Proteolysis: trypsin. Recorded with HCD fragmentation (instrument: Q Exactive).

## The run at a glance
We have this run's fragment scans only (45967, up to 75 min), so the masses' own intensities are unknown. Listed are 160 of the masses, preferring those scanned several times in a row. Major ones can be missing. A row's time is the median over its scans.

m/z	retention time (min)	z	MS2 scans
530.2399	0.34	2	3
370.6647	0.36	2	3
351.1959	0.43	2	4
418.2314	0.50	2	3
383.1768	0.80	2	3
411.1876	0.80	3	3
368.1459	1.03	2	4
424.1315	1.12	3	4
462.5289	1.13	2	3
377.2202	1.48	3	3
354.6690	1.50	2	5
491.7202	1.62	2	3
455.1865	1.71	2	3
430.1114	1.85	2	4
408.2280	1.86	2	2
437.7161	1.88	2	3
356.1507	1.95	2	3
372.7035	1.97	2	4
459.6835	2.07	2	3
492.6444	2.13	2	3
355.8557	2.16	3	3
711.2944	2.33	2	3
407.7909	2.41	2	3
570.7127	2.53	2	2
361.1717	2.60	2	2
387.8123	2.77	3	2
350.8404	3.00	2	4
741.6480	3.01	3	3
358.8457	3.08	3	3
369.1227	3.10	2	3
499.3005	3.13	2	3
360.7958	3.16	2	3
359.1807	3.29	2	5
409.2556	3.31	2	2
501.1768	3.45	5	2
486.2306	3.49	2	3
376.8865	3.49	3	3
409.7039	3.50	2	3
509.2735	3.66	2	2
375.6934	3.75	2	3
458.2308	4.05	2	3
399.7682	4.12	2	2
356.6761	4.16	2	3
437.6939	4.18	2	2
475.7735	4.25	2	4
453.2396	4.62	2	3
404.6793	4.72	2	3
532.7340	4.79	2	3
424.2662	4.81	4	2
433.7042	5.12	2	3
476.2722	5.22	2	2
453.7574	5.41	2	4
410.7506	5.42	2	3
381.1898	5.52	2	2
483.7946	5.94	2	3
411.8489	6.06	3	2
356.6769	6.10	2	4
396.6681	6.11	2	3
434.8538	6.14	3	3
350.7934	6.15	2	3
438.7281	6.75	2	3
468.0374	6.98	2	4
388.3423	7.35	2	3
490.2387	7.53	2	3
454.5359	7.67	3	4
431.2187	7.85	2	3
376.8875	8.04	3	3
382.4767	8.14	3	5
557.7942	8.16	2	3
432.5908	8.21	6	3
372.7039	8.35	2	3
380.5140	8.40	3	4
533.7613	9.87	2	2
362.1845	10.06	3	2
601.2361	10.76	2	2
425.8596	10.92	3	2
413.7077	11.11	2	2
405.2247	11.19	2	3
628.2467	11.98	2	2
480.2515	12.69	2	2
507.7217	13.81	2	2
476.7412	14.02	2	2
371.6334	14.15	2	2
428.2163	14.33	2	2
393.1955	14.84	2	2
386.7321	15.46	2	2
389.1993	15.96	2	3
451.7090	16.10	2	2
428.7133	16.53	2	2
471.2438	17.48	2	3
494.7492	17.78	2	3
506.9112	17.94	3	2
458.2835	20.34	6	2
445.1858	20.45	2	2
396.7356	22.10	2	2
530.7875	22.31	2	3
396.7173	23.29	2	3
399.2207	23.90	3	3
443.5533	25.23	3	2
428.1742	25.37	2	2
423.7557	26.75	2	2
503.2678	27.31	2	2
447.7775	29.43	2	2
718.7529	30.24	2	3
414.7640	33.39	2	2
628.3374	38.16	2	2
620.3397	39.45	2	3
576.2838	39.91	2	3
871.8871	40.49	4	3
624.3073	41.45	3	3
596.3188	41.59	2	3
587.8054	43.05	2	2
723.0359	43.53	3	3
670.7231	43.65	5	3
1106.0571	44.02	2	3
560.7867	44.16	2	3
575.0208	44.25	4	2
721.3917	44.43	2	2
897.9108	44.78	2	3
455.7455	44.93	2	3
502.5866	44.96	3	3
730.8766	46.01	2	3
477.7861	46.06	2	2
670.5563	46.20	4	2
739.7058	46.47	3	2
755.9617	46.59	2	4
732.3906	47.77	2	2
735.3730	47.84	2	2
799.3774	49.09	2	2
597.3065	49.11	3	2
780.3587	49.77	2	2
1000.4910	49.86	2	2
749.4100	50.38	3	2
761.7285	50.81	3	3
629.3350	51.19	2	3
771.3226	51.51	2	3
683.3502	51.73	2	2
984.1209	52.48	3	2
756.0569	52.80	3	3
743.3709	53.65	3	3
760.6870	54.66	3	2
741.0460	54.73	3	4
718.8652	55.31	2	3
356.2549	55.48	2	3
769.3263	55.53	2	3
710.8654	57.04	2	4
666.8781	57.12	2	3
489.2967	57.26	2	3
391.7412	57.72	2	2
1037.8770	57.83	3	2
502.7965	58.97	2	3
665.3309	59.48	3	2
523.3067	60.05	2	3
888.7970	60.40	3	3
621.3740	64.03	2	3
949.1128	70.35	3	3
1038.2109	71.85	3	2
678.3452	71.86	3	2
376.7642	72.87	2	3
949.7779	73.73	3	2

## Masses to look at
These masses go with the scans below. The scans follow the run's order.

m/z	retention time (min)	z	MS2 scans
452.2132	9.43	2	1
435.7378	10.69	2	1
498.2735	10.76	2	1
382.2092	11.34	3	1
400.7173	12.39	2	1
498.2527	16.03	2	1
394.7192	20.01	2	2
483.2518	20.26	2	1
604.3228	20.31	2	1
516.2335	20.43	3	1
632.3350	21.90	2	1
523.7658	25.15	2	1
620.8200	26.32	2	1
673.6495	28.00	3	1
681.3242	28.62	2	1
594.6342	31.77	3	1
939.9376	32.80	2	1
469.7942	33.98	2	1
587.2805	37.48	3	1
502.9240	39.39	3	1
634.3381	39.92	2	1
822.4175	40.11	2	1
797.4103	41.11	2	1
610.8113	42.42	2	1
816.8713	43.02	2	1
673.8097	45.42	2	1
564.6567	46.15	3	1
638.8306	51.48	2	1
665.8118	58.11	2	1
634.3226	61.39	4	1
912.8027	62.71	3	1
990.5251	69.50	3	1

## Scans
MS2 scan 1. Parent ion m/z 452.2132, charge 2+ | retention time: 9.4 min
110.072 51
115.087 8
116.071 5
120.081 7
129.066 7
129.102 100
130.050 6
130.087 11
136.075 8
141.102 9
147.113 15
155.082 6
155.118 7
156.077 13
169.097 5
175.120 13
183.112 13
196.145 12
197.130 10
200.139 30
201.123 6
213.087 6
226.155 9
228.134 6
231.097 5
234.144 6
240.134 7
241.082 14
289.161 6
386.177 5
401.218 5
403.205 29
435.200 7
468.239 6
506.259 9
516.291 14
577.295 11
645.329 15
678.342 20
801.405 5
Peak labels:
y1 +R: 175.120
y2 +N: 289.161
y3 +N: 403.205
y4 +I: 516.291
y5 +E: 645.329
y3-NH3: 386.177
b2-H2O: 241.082
a2: 231.097
Sequence: EEEINNR (0.99)

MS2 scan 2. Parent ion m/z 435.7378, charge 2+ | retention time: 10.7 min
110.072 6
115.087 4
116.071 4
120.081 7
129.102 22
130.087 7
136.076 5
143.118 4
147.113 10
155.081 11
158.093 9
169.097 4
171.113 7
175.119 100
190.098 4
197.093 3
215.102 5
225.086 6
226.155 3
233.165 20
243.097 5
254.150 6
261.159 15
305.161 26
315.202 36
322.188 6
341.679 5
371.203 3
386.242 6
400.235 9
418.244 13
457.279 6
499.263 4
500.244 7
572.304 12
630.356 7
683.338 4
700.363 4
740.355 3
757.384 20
Peak labels:
y1 +K: 147.113
y3 +PA: 315.202
y4 +A: 386.242
y5 +A: 457.279
y6 +D: 572.304
y7 +Q: 700.363
y8 +G: 757.384
b2 +LG: 171.113
y1-H2O: 129.102
y1-NH3: 130.087
y7-NH3: 683.338
y7-H2O++: 341.679
y8-NH3: 740.355
a2: 143.118
Sequence: LGQDAAPAK (0.99)

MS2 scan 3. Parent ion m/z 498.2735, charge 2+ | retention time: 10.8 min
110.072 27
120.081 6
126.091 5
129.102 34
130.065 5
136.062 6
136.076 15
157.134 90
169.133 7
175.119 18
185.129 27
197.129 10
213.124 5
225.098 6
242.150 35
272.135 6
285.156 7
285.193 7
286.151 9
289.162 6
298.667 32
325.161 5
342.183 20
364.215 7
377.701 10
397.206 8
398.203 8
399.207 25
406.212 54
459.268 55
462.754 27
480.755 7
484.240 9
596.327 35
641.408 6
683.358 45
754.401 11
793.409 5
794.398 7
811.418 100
Peak labels:
y1 +R: 175.119
y2 +N: 289.162
y4 +GI: 459.268
y5 +H: 596.327
y5++: 298.667
y6 +S: 683.358
y6++: 342.183
y7 +A: 754.401
y7++: 377.701
y8 +G: 811.418
y8++: 406.212
y9++ +L: 462.754
b2 +AL: 185.129
b3 +G: 242.150
y2-NH3: 272.135
y8-H2O: 793.409
y8-NH3: 794.398
y8-H2O++: 397.206
a2: 157.134
SH internal: 225.098
GIN internal: 285.156
Imm-H: 110.072
Sequence: ALGASHGINR (0.99)

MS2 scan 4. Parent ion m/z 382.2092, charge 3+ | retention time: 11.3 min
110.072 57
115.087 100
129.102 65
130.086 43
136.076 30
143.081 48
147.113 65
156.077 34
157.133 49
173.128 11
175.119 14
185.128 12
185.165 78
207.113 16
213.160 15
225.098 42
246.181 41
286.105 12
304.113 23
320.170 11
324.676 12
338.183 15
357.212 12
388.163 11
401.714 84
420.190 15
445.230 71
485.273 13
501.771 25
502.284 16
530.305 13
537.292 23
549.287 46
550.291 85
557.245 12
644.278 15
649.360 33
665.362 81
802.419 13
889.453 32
Peak labels:
y1 +K: 147.113
y2 +V: 246.181
y5 +YQQ: 665.362
y6 +H: 802.419
y6++: 401.714
y7 +S: 889.453
y7++: 445.230
y8++ +L: 501.771
y9++ +A: 537.292
b2 +AA: 143.081
y1-H2O: 129.102
y1-NH3: 130.086
y3-NH3: 357.212
y4-NH3: 485.273
a2: 115.087
AL-CO internal: 157.133
AL internal: 185.128
SH internal: 225.098
LSH-H2O internal: 320.170
LSH internal: 338.183
SHY internal: 388.163
YQQ internal: 420.190
HYQQ internal: 557.245
Imm-H: 110.072
Imm-Y: 136.076
Sequence: AALSHYQQVK (0.99)

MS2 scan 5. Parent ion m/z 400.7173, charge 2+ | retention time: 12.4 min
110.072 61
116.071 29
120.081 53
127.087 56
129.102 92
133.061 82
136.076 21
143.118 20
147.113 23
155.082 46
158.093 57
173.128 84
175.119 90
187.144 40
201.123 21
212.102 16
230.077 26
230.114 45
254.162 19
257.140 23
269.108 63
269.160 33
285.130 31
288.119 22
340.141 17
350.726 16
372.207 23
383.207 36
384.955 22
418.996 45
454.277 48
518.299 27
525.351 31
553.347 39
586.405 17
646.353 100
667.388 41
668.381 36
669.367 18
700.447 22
Peak labels:
y1 +R: 175.119
y4 +ELT: 518.299
y6 +GA: 646.353
y7++ +P: 372.207
b2 +GP: 155.082
b3 +G: 212.102
y1-NH3: 158.093
a2: 127.087
Sequence: GPGAELTR (0.99)

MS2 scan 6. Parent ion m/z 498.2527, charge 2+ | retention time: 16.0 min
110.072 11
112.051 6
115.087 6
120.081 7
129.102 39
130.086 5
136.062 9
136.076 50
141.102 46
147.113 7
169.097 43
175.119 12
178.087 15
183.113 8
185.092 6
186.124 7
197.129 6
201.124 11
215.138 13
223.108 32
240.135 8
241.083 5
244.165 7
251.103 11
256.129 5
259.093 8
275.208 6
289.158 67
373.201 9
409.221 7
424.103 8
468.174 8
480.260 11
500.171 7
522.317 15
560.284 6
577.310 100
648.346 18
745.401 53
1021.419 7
Peak labels:
y1 +R: 175.119
y3 +AY: 409.221
y4 +A: 480.260
y5 +P: 577.310
y5++: 289.158
y6 +A: 648.346
y7 +P: 745.401
y7++: 373.201
b2 +YS: 251.103
y5-NH3: 560.284
a2: 223.108
PA-CO internal: 141.102
PA internal: 169.097
SP internal: 185.092
APA internal: 240.135
SPA internal: 256.129
Imm-Y: 136.076
Sequence: YSPAPAAYR (0.99)

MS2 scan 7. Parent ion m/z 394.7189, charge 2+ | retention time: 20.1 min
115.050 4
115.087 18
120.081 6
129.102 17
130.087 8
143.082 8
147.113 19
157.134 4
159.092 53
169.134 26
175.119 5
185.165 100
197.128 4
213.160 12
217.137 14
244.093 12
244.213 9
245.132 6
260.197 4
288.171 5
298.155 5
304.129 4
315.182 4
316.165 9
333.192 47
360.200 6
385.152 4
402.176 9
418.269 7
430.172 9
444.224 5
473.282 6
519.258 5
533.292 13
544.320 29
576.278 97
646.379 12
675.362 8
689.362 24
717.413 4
Peak labels:
y1 +K: 147.113
y2 +W: 333.192
y4 +GE: 519.258
y5 +G: 576.278
y6 +I: 689.362
b2 +VI: 213.160
y1-H2O: 129.102
y1-NH3: 130.087
y2-H2O: 315.182
y2-NH3: 316.165
y3-H2O: 444.224
a2: 185.165
GG internal: 115.050
GGE internal: 244.093
GGEW internal: 430.172
Imm-W: 159.092
Sequence: VIGGEWK (0.98)

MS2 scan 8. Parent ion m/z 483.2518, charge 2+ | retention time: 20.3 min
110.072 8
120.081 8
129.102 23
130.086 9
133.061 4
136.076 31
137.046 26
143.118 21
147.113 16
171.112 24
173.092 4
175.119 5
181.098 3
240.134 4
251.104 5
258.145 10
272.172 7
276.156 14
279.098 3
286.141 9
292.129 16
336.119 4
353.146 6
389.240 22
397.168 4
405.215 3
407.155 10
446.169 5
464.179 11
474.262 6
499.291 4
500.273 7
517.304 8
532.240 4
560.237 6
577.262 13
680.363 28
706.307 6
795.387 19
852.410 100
Peak labels:
y1 +K: 147.113
y2 +E: 276.156
y3 +L: 389.240
y4 +Q: 517.304
y5 +Y: 680.363
y6 +D: 795.387
y7 +G: 852.410
b2 +IG: 171.112
b3 +D: 286.141
b5 +YQ: 577.262
y1-H2O: 129.102
y1-NH3: 130.086
y4-H2O: 499.291
y4-NH3: 500.273
b5-NH3: 560.237
a2: 143.118
a3: 258.145
DY-CO internal: 251.104
DY internal: 279.098
YQ internal: 292.129
GDY internal: 336.119
YQL internal: 405.215
DYQ internal: 407.155
GDYQ internal: 464.179
Imm-Y: 136.076
Sequence: IGDYQLEK (0.99)

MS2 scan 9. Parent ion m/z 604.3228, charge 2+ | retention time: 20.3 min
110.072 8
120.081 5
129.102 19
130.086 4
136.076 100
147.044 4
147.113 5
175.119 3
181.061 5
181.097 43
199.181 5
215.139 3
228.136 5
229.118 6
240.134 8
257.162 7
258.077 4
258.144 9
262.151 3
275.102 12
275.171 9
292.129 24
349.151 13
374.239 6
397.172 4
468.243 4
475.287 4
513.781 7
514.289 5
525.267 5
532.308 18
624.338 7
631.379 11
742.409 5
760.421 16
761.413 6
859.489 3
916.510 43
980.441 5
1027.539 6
Peak labels:
y1 +K: 147.113
y2 +Q: 275.171
y3 +V: 374.239
y4 +T: 475.287
y5 +G: 532.308
y6 +V: 631.379
y7 +E: 760.421
y8 +V: 859.489
y9 +G: 916.510
b2 +YQ: 292.129
b3 +G: 349.151
y1-H2O: 129.102
y1-NH3: 130.086
y2-H2O: 257.162
y2-NH3: 258.144
y7-H2O: 742.409
y10-NH3: 1027.539
y10-H2O++: 513.781
b2-NH3: 275.102
VQ internal: 228.136
VE internal: 229.118
Imm-Y: 136.076
Sequence: YQGVEVGTVQK (0.99)

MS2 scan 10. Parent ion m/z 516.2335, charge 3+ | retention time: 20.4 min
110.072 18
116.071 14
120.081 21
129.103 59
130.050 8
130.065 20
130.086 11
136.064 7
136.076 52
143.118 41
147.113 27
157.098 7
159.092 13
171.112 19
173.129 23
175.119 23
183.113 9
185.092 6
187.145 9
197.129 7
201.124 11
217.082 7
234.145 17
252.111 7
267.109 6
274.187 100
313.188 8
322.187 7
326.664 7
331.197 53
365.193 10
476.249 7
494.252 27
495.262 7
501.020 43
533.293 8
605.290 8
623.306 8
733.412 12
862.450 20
Peak labels:
y1 +K: 147.113
y2 +S: 234.145
y3 +P: 331.197
y5 +EY: 623.306
b3 +LNH: 365.193
y1-H2O: 129.103
y1-NH3: 130.086
y3-H2O: 313.188
y3-H2O++: 157.098
y4-H2O: 476.249
y5-H2O: 605.290
Imm-H: 110.072
Imm-Y: 136.076
Imm-W: 159.092
Sequence: LNHEWDEEYPSK (0.99)

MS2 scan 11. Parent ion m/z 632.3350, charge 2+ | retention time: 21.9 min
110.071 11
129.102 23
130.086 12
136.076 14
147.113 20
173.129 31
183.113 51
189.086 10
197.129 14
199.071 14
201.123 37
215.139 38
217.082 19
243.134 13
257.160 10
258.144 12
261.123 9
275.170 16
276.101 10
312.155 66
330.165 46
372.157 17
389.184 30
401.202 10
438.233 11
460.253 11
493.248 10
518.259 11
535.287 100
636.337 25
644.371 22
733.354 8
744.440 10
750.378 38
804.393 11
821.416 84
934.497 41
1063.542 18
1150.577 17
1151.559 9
Peak labels:
y1 +K: 147.113
y2 +Q: 275.170
y3 +Y: 438.233
y4 +P: 535.287
y5 +T: 636.337
y6 +N: 750.378
y7 +A: 821.416
y8 +I: 934.497
y9 +E: 1063.542
y10 +S: 1150.577
b2 +LS: 201.123
b3 +E: 330.165
y1-H2O: 129.102
y1-NH3: 130.086
y2-H2O: 257.160
y2-NH3: 258.144
y4-NH3: 518.259
y6-NH3: 733.354
y7-NH3: 804.393
b2-H2O: 183.113
b3-H2O: 312.155
a2: 173.129
SE-CO internal: 189.086
SE-H2O internal: 199.071
EI-CO internal: 215.139
SE internal: 217.082
EI internal: 243.134
PY internal: 261.123
PYQ internal: 389.184
SEIA internal: 401.202
Imm-Y: 136.076
Sequence: LSEIANTPYQK (0.99)

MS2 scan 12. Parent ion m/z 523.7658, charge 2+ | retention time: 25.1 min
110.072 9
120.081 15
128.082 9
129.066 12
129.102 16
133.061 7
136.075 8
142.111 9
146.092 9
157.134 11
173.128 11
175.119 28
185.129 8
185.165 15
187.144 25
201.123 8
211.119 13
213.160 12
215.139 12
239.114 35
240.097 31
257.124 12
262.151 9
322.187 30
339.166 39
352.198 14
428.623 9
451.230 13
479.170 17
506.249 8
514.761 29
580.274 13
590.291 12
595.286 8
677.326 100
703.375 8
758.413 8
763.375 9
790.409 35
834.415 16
Peak labels:
y1 +R: 175.119
y2 +F: 322.187
y3 +E: 451.230
y4 +E: 580.274
y5 +P: 677.326
y5++: 339.166
y6 +L: 790.409
b2 +QQ: 257.124
b2-H2O: 239.114
b2-NH3: 240.097
b3-H2O: 352.198
parent-H2O++: 514.761
Imm-F: 120.081
Sequence: QQLPEEFR (0.99)

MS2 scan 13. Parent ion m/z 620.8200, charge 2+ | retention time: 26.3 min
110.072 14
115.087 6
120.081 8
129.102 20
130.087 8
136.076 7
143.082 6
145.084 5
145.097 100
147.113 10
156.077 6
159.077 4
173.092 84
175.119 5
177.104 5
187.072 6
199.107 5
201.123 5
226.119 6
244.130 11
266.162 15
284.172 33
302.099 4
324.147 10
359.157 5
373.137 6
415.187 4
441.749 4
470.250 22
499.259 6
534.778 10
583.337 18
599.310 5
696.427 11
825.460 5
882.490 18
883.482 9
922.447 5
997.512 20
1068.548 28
Peak labels:
y1 +K: 147.113
y2 +H: 284.172
y3 +W: 470.250
y4 +L: 583.337
y5 +I: 696.427
y6 +E: 825.460
y7 +G: 882.490
y7++: 441.749
y8 +D: 997.512
y8++: 499.259
y9 +A: 1068.548
y9++: 534.778
b2 +TA: 173.092
b3 +A: 244.130
b4 +D: 359.157
y1-H2O: 129.102
y1-NH3: 130.087
y2-H2O: 266.162
b3-H2O: 226.119
a2: 145.097
AA-CO internal: 115.087
AA internal: 143.082
AD-CO internal: 159.077
AD internal: 187.072
DGE internal: 302.099
WH internal: 324.147
ADGE internal: 373.137
Imm-H: 110.072
Sequence: TAADGEILWHK (0.99)

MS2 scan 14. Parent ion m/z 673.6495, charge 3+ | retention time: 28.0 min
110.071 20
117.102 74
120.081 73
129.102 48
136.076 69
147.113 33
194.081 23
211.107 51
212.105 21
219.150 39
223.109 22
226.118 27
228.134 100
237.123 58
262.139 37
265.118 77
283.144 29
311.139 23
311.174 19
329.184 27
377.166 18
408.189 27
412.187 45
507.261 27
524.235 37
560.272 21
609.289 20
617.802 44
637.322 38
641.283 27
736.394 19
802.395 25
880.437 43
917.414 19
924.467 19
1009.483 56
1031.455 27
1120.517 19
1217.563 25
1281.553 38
Peak labels:
y1 +K: 147.113
y3 +M[+15.9949]N: 408.189
y4 +V: 507.261
y7 +TGH: 802.395
y8 +D: 917.414
y9 +N: 1031.455
y11 +SY: 1281.553
y11++: 641.283
b2 +VQ: 228.134
b3 +T: 329.184
b10: 1217.563
y1-H2O: 129.102
b2-NH3: 211.107
b3-H2O: 311.174
TY-CO internal: 237.123
TY internal: 265.118
YF-CO internal: 283.144
YF internal: 311.139
TYF internal: 412.187
Imm-H: 110.071
Imm-F: 120.081
Imm-Y: 136.076
Sequence: VQTYFVSYNDTGHVM[+15.9949]NK (0.99)

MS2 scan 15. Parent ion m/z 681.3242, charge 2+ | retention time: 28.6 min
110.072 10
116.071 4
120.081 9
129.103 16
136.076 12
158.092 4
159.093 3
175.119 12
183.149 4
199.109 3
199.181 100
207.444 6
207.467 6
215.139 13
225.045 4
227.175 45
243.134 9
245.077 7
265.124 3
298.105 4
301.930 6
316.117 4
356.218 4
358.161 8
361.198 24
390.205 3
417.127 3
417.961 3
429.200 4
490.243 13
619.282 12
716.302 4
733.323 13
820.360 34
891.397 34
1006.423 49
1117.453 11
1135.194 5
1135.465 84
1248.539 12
Peak labels:
y1 +R: 175.119
y2 +W: 361.198
y3 +E: 490.243
y4 +E: 619.282
y5 +N: 733.323
y6 +S: 820.360
y7 +A: 891.397
y8 +D: 1006.423
y9 +E: 1135.465
y10 +L: 1248.539
b2 +IL: 227.175
b3 +E: 356.218
y1-NH3: 158.092
y5-NH3: 716.302
y5-H2O++: 358.161
y9-H2O: 1117.453
a2: 199.181
LE-CO internal: 215.139
LE internal: 243.134
ED internal: 245.077
LEDA internal: 429.200
Imm-W: 159.093
Sequence: ILEDASNEEWR (0.99)

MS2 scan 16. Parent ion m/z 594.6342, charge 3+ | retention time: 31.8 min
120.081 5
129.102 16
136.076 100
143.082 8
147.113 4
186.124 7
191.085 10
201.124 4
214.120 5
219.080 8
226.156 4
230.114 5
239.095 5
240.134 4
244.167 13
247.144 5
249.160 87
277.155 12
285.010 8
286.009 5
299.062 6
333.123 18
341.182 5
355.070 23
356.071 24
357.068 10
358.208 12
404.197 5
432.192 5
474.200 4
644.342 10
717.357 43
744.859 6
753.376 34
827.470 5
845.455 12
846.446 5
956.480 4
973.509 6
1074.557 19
Peak labels:
y1 +K: 147.113
y2 +P: 244.167
y3 +N: 358.208
y6 +PFD: 717.357
y7 +K: 845.455
y8 +Q: 973.509
y9 +T: 1074.557
y11++ +NV: 644.342
y13++ +SM: 753.376
b2 +YI: 277.155
y1-H2O: 129.102
y2-H2O: 226.156
y3-NH3: 341.182
y8-NH3: 956.480
y13-NH3++: 744.859
a2: 249.160
NV-CO internal: 186.124
SM-CO internal: 191.085
IS internal: 201.124
NV internal: 214.120
SM internal: 219.080
TQ internal: 230.114
SMN internal: 333.123
SMNV internal: 432.192
PFDN internal: 474.200
Imm-F: 120.081
Imm-Y: 136.076
Sequence: YISMNVTQKPFDNPK (0.99)

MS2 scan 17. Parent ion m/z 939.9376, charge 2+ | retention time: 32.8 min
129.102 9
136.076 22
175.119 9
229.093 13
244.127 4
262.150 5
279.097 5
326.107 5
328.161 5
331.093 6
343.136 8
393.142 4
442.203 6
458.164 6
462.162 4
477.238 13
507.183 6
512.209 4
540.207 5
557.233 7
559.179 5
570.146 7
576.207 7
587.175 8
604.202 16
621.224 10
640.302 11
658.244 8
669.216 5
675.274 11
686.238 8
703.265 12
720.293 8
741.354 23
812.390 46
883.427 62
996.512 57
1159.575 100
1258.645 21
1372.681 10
Peak labels:
y1 +R: 175.119
y2 +S: 262.150
y4 +SQ: 477.238
y5 +Y: 640.302
y6 +T: 741.354
y7 +A: 812.390
y8 +A: 883.427
y9 +L: 996.512
y10 +Y: 1159.575
y11 +V: 1258.645
y12 +N: 1372.681
b2 +YD: 279.097
b3 +N: 393.142
b4 +N: 507.183
b5 +N: 621.224
b6 +V: 720.293
b5-NH3: 604.202
b6-NH3: 703.265
NN internal: 229.093
AAT internal: 244.127
NNV internal: 328.161
NNN internal: 343.136
NNNV internal: 442.203
DNNN internal: 458.164
Imm-Y: 136.076
Sequence: YDNNNVYLAATYSQSR (0.99)

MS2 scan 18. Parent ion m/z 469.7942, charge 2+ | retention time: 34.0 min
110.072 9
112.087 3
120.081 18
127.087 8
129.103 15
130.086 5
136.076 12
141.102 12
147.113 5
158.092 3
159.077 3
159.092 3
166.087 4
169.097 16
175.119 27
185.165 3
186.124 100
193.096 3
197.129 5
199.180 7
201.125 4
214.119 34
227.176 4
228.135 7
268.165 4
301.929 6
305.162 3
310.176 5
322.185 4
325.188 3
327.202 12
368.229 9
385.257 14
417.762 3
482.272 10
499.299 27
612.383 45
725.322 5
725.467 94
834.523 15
Peak labels:
y1 +R: 175.119
y3 +PI: 385.257
y4 +N: 499.299
y5 +I: 612.383
y6 +L: 725.467
b2 +NV: 214.119
b3 +L: 327.202
y1-NH3: 158.092
y3-NH3: 368.229
y4-NH3: 482.272
b3-NH3: 310.176
a2: 186.124
LI-CO internal: 199.180
LI internal: 227.176
IN internal: 228.135
INP internal: 325.188
Imm-R-NH3: 112.087
Sequence: NVLINPIR (0.98)

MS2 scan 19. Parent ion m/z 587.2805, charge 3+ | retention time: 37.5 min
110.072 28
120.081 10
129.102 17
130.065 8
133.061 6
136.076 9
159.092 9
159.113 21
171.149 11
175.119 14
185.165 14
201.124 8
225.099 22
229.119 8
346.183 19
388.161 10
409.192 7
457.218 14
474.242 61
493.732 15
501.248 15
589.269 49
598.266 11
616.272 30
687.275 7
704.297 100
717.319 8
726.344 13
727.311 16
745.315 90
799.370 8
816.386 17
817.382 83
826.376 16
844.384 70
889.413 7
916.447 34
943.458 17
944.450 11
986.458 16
Peak labels:
y1 +R: 175.119
y3 +GN: 346.183
y4 +Q: 474.242
y5 +D: 589.269
y6 +D: 704.297
y7 +L: 817.382
y7++: 409.192
y8 +V: 916.447
b2 +HS: 225.099
b3 +Y: 388.161
b4 +L: 501.248
b5 +D: 616.272
b6 +E: 745.315
b7 +V: 844.384
b8 +V: 943.458
y4-NH3: 457.218
y6-NH3: 687.275
y7-H2O: 799.370
b5-H2O: 598.266
b6-H2O: 727.311
b7-H2O: 826.376
a6: 717.319
a7: 816.386
LD-CO internal: 201.124
LD internal: 229.119
Imm-H: 110.072
Imm-Y: 136.076
Sequence: HSYLDEVVLDDQGNR (0.99)

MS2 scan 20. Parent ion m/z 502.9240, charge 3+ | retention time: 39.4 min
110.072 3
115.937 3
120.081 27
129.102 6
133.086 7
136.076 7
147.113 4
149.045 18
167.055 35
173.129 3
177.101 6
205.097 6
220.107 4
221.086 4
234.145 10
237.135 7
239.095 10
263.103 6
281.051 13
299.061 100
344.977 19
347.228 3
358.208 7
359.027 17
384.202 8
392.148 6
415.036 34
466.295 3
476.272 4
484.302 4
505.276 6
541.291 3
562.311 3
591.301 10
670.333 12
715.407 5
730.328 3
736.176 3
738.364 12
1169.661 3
Peak labels:
y1 +K: 147.113
y2 +S: 234.145
y3 +I: 347.228
y4 +E: 476.272
y5 +D: 591.301
y6 +F: 738.364
b2 +VH: 237.135
b3 +F: 384.202
b7: 670.333
y1-H2O: 129.102
FDE internal: 392.148
Imm-H: 110.072
Imm-F: 120.081
Sequence: VHFATGGVFDEISK (0.99)

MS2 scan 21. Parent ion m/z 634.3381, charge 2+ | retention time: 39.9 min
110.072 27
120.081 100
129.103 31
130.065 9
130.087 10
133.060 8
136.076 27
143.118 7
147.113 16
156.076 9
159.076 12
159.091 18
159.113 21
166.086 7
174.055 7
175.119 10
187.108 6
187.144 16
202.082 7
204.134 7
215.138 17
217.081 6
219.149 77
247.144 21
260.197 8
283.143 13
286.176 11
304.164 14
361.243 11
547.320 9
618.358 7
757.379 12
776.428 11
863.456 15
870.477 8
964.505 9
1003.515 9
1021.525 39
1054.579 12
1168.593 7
Peak labels:
y1 +K: 147.113
y2 +I: 260.197
y3 +T: 361.243
y4 +W: 547.320
y5 +A: 618.358
y7 +GT: 776.428
y8 +S: 863.456
y9 +T: 964.505
y10 +G: 1021.525
y11 +F: 1168.593
b2 +VF: 247.144
b3 +G: 304.164
y1-H2O: 129.103
y1-NH3: 130.087
y10-H2O: 1003.515
a2: 219.149
GT internal: 159.076
TI-CO internal: 187.144
TI internal: 215.138
Imm-F: 120.081
Imm-W: 159.091
Sequence: VFGTSGTAWTIK (0.99)

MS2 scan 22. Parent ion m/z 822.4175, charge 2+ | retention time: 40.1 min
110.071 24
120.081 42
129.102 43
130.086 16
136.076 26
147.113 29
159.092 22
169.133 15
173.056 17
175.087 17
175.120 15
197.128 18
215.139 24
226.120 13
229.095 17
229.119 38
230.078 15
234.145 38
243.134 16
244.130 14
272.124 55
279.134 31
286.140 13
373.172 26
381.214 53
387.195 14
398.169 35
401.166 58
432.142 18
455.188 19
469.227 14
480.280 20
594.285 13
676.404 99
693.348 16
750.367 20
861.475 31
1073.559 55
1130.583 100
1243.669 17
Peak labels:
y1 +K: 147.113
y2 +S: 234.145
y3 +F: 381.214
y4 +V: 480.280
y6 +PV: 676.404
y8 +GQ: 861.475
y10 +PD: 1073.559
y11 +G: 1130.583
y12 +L: 1243.669
b2 +GD: 173.056
b3 +V: 272.124
b4 +E: 401.166
y1-H2O: 129.102
y1-NH3: 130.086
a3: 244.130
a4: 373.172
PV-CO internal: 169.133
PV internal: 197.128
EL-CO internal: 215.139
QP internal: 226.120
VE internal: 229.119
EL internal: 243.134
PDGQ internal: 398.169
PDGQPV internal: 594.285
Imm-F: 120.081
Sequence: GDVELGPDGQPVVFSK (0.99)

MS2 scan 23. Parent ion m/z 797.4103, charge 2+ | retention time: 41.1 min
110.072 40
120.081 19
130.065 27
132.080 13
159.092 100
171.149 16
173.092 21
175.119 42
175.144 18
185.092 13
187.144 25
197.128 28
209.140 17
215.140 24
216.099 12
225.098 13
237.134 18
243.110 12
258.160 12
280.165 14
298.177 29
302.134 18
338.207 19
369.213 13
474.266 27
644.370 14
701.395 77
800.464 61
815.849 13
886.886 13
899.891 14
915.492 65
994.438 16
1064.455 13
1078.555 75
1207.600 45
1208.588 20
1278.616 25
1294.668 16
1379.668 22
Peak labels:
y1 +R: 175.119
y4 +AID: 474.266
y6 +GI: 644.370
y7 +G: 701.395
y8 +V: 800.464
y9 +D: 915.492
y10 +Y: 1078.555
y11 +E: 1207.600
y13 +TA: 1379.668
b2 +IT: 215.140
b2-H2O: 197.128
b3-H2O: 298.177
b4-H2O: 369.213
a2: 187.144
TA internal: 173.092
TAE internal: 302.134
Sequence: ITTAEYDVGGIAIDR (0.99)

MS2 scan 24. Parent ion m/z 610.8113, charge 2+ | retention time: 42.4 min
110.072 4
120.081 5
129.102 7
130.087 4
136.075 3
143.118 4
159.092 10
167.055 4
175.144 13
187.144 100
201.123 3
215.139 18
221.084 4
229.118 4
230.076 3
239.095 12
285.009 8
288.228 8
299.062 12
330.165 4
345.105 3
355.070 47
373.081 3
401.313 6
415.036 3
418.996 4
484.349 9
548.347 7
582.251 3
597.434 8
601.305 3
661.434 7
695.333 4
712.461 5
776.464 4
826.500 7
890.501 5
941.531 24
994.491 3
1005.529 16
Peak labels:
y4: 582.251
y5 +L: 695.333
y7 +LW: 994.491
parent-H2O++: 601.305
Imm-Y: 136.075
Imm-W: 159.092
Sequence: QPLWLDEYR via the M+1 peak (0.55)

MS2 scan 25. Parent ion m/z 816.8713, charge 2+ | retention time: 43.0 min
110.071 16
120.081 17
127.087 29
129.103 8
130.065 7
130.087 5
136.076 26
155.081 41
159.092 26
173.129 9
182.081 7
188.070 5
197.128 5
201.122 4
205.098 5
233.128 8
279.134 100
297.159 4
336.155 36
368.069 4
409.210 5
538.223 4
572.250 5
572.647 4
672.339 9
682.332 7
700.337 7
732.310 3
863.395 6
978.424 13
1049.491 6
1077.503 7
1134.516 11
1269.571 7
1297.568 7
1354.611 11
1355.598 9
Peak labels:
y1 +Y: 182.081
y2 +P: 279.134
y3 +G: 336.155
b2 +FG: 205.098
b7: 700.337
b8 +Y: 863.395
b9 +D: 978.424
b10 +V: 1077.503
b11 +G: 1134.516
b12 +Y: 1297.568
b13 +G: 1354.611
b7-H2O: 682.332
GP-CO internal: 127.087
GP internal: 155.081
Imm-H: 110.071
Imm-F: 120.081
Imm-Y: 136.076
Sequence: FGSTLGHYDVGYGPY (0.99)

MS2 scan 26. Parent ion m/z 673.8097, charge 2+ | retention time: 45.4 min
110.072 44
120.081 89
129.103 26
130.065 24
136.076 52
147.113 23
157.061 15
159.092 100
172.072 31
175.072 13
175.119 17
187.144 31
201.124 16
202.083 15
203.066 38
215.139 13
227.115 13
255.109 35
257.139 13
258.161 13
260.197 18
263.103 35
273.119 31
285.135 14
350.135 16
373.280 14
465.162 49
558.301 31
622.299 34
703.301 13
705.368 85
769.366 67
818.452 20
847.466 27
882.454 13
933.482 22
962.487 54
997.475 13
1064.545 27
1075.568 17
Peak labels:
y1 +R: 175.119
y6: 622.299
y7 +F: 769.366
y8 +I: 882.454
y9 +D: 997.475
b2 +SD: 203.066
b3 +F: 350.135
b4 +D: 465.162
y6-CH4SO: 558.301
y7-CH4SO: 705.368
y8-CH4SO: 818.452
y9-CH4SO: 933.482
a2: 175.072
Imm-F: 120.081
Sequence: SDFDIFSAM[+15.9949]AAR (0.99)

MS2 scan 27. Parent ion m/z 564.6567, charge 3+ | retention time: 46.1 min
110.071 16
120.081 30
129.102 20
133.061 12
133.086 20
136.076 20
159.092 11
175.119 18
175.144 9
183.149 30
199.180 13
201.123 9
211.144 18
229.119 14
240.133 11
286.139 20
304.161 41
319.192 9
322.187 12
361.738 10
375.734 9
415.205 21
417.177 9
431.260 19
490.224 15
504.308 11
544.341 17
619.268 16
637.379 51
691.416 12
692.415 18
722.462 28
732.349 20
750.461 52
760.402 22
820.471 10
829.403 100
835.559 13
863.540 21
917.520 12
Peak labels:
y1 +R: 175.119
y2 +E: 304.161
y4 +AD: 490.224
y5 +E: 619.268
y6 +L: 732.349
y7 +P: 829.403
y7++: 415.205
b6: 637.379
b6++: 319.192
b7 +L: 750.461
b7++: 375.734
b8 +L: 863.540
a7: 722.462
PI-CO internal: 183.149
PI internal: 211.144
Sequence: GRPIVNLLPLEADER (0.99)

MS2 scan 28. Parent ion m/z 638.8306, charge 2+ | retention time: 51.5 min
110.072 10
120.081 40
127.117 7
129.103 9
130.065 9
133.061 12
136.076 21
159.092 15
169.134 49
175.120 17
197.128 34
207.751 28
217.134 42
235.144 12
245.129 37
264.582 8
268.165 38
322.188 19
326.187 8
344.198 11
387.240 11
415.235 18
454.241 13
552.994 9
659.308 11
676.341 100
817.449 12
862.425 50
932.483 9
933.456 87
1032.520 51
Peak labels:
y1 +R: 175.120
y2 +F: 322.188
y5 +PQE: 676.341
y6 +W: 862.425
y7 +A: 933.456
y8 +V: 1032.520
b2 +FP: 245.129
b3 +V: 344.198
b4 +A: 415.235
y5-NH3: 659.308
b3-H2O: 326.187
a2: 217.134
a4: 387.240
PV-CO internal: 169.134
PV internal: 197.128
PVA internal: 268.165
Imm-F: 120.081
Imm-W: 159.092
Sequence: FPVAWPQEFR (0.99)

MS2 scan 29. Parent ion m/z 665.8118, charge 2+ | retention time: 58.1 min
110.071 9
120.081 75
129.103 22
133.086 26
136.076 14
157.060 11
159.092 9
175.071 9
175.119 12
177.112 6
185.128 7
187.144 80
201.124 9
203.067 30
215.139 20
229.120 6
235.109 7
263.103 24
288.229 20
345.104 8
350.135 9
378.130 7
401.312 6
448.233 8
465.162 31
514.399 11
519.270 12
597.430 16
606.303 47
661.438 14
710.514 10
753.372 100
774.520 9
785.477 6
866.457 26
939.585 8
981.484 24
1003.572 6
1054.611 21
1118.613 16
Compared with scan 26, this peptide measures about 16.00 Da lighter. Shared peaks include that scan's b2, b3, b4 and y1. Shifted by that mass: scan 26's y6 to 606.303, y7 to 753.372, y8 to 866.457, y9 to 981.484.
Peak labels:
y1 +R: 175.119
y4 +MAA: 448.233
y5 +A: 519.270
y6 +S: 606.303
y7 +F: 753.372
y8 +I: 866.457
y9 +D: 981.484
b2 +SD: 203.067
b3 +F: 350.135
b4 +D: 465.162
a2: 175.071
DI-CO internal: 201.124
DI internal: 229.120
FS internal: 235.109
DF internal: 263.103
DFD internal: 378.130
Imm-F: 120.081
Sequence: SDFDIFSAMAAR (0.99)

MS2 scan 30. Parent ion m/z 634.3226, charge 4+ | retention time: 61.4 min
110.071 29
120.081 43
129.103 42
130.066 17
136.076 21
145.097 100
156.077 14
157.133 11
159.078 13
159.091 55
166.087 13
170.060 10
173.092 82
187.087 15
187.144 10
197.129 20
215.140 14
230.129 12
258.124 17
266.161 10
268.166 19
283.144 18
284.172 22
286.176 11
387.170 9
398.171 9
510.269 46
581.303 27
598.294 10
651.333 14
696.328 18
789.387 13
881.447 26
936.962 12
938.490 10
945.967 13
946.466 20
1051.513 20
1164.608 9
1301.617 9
Peak labels:
y2 +HK: 284.172
y4 +PE: 510.269
y5 +A: 581.303
y6 +D: 696.328
y9 +NIQ: 1051.513
y10 +L: 1164.608
y11++ +H: 651.333
y13++ +FE: 789.387
y15++ +AL: 881.447
y16++ +E: 945.967
b2 +TA: 173.092
b3 +L: 286.176
y1-H2O: 129.103
y2-H2O: 266.161
y16-H2O++: 936.962
b3-H2O: 268.166
a2: 145.097
LT-CO internal: 187.144
LT-H2O internal: 197.129
LT internal: 215.140
AW-CO internal: 230.129
AW internal: 258.124
Imm-H: 110.071
Imm-F: 120.081
Imm-W: 159.091
y16++ iso1: 946.466
Sequence: TALTAWEALFEHLNIQDAPEHK (0.99)

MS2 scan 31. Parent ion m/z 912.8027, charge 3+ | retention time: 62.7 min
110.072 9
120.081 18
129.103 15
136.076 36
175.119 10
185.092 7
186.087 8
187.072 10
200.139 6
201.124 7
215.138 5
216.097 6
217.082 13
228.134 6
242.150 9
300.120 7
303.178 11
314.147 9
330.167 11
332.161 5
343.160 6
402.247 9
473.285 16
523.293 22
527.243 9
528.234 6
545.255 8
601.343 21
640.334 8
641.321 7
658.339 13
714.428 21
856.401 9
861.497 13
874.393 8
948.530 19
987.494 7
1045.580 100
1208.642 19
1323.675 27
Peak labels:
y1 +R: 175.119
y2 +Q: 303.178
y3 +V: 402.247
y4 +A: 473.285
y5 +Q: 601.343
y6 +L: 714.428
y7 +F: 861.497
y8 +S: 948.530
y9 +P: 1045.580
y9++: 523.293
y10 +Y: 1208.642
y11 +D: 1323.675
b2 +TD: 217.082
b3 +L: 330.167
b5 +SQ: 545.255
b6 +L: 658.339
b9 +SEI: 987.494
b5-H2O: 527.243
b5-NH3: 528.234
b6-H2O: 640.334
b6-NH3: 641.321
b8-H2O: 856.401
PS internal: 185.092
AN internal: 186.087
NI-CO internal: 200.139
LS internal: 201.124
SQ internal: 216.097
NI internal: 228.134
QL internal: 242.150
QAN internal: 314.147
PSF internal: 332.161
NID internal: 343.160
Imm-F: 120.081
Imm-Y: 136.076
Sequence: TDLSQLSEIQANIDYPSFLQAVQR (0.99)

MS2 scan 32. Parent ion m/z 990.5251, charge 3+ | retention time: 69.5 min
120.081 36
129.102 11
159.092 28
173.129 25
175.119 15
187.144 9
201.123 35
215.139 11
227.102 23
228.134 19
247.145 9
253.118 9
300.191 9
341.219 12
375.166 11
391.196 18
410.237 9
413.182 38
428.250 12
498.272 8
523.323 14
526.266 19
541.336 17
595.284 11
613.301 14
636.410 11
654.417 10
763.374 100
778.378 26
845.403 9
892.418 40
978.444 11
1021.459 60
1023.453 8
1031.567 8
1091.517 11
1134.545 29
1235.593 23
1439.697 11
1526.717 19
Peak labels:
y1 +R: 175.119
y3 +SE: 391.196
y5 +GF: 595.284
y7 +PA: 763.374
y8 +E: 892.418
y9 +E: 1021.459
y10 +I: 1134.545
y11 +T: 1235.593
y14 +SGF: 1526.717
b2 +SI: 201.123
b3 +V: 300.191
b4 +Q: 428.250
b5 +L: 541.336
b6 +L: 654.417
b4-H2O: 410.237
b5-H2O: 523.323
b6-H2O: 636.410
a2: 173.129
TI-CO internal: 187.144
TI internal: 215.139
EP internal: 227.102
VQ internal: 228.134
IVQ internal: 341.219
Imm-F: 120.081
Sequence: SIVQLLFETSLLVSGFTIEEPAGFSER (0.99)

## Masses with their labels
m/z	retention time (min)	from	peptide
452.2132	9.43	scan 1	EEEINNR
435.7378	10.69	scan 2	LGQDAAPAK
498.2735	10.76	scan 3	ALGASHGINR
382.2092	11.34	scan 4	AALSHYQQVK
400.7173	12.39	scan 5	GPGAELTR
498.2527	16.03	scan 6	YSPAPAAYR
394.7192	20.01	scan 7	VIGGEWK
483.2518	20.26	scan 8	IGDYQLEK
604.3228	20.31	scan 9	YQGVEVGTVQK
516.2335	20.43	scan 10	LNHEWDEEYPSK
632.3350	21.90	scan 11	LSEIANTPYQK
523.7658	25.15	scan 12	QQLPEEFR
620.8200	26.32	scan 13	TAADGEILWHK
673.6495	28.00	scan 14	VQTYFVSYNDTGHVM[+15.9949]NK
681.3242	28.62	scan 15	ILEDASNEEWR
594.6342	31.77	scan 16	YISMNVTQKPFDNPK
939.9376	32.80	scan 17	YDNNNVYLAATYSQSR
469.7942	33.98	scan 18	NVLINPIR
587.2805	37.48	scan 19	HSYLDEVVLDDQGNR
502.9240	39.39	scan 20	VHFATGGVFDEISK
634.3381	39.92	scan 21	VFGTSGTAWTIK
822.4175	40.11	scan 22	GDVELGPDGQPVVFSK
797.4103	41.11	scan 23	ITTAEYDVGGIAIDR
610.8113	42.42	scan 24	QPLWLDEYR via the M+1 peak (uncertain)
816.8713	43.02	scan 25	FGSTLGHYDVGYGPY
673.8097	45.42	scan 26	SDFDIFSAM[+15.9949]AAR
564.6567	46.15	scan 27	GRPIVNLLPLEADER
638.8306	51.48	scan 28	FPVAWPQEFR
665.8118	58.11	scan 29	SDFDIFSAMAAR
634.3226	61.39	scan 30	TALTAWEALFEHLNIQDAPEHK
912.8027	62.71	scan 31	TDLSQLSEIQANIDYPSFLQAVQR
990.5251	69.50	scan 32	SIVQLLFETSLLVSGFTIEEPAGFSER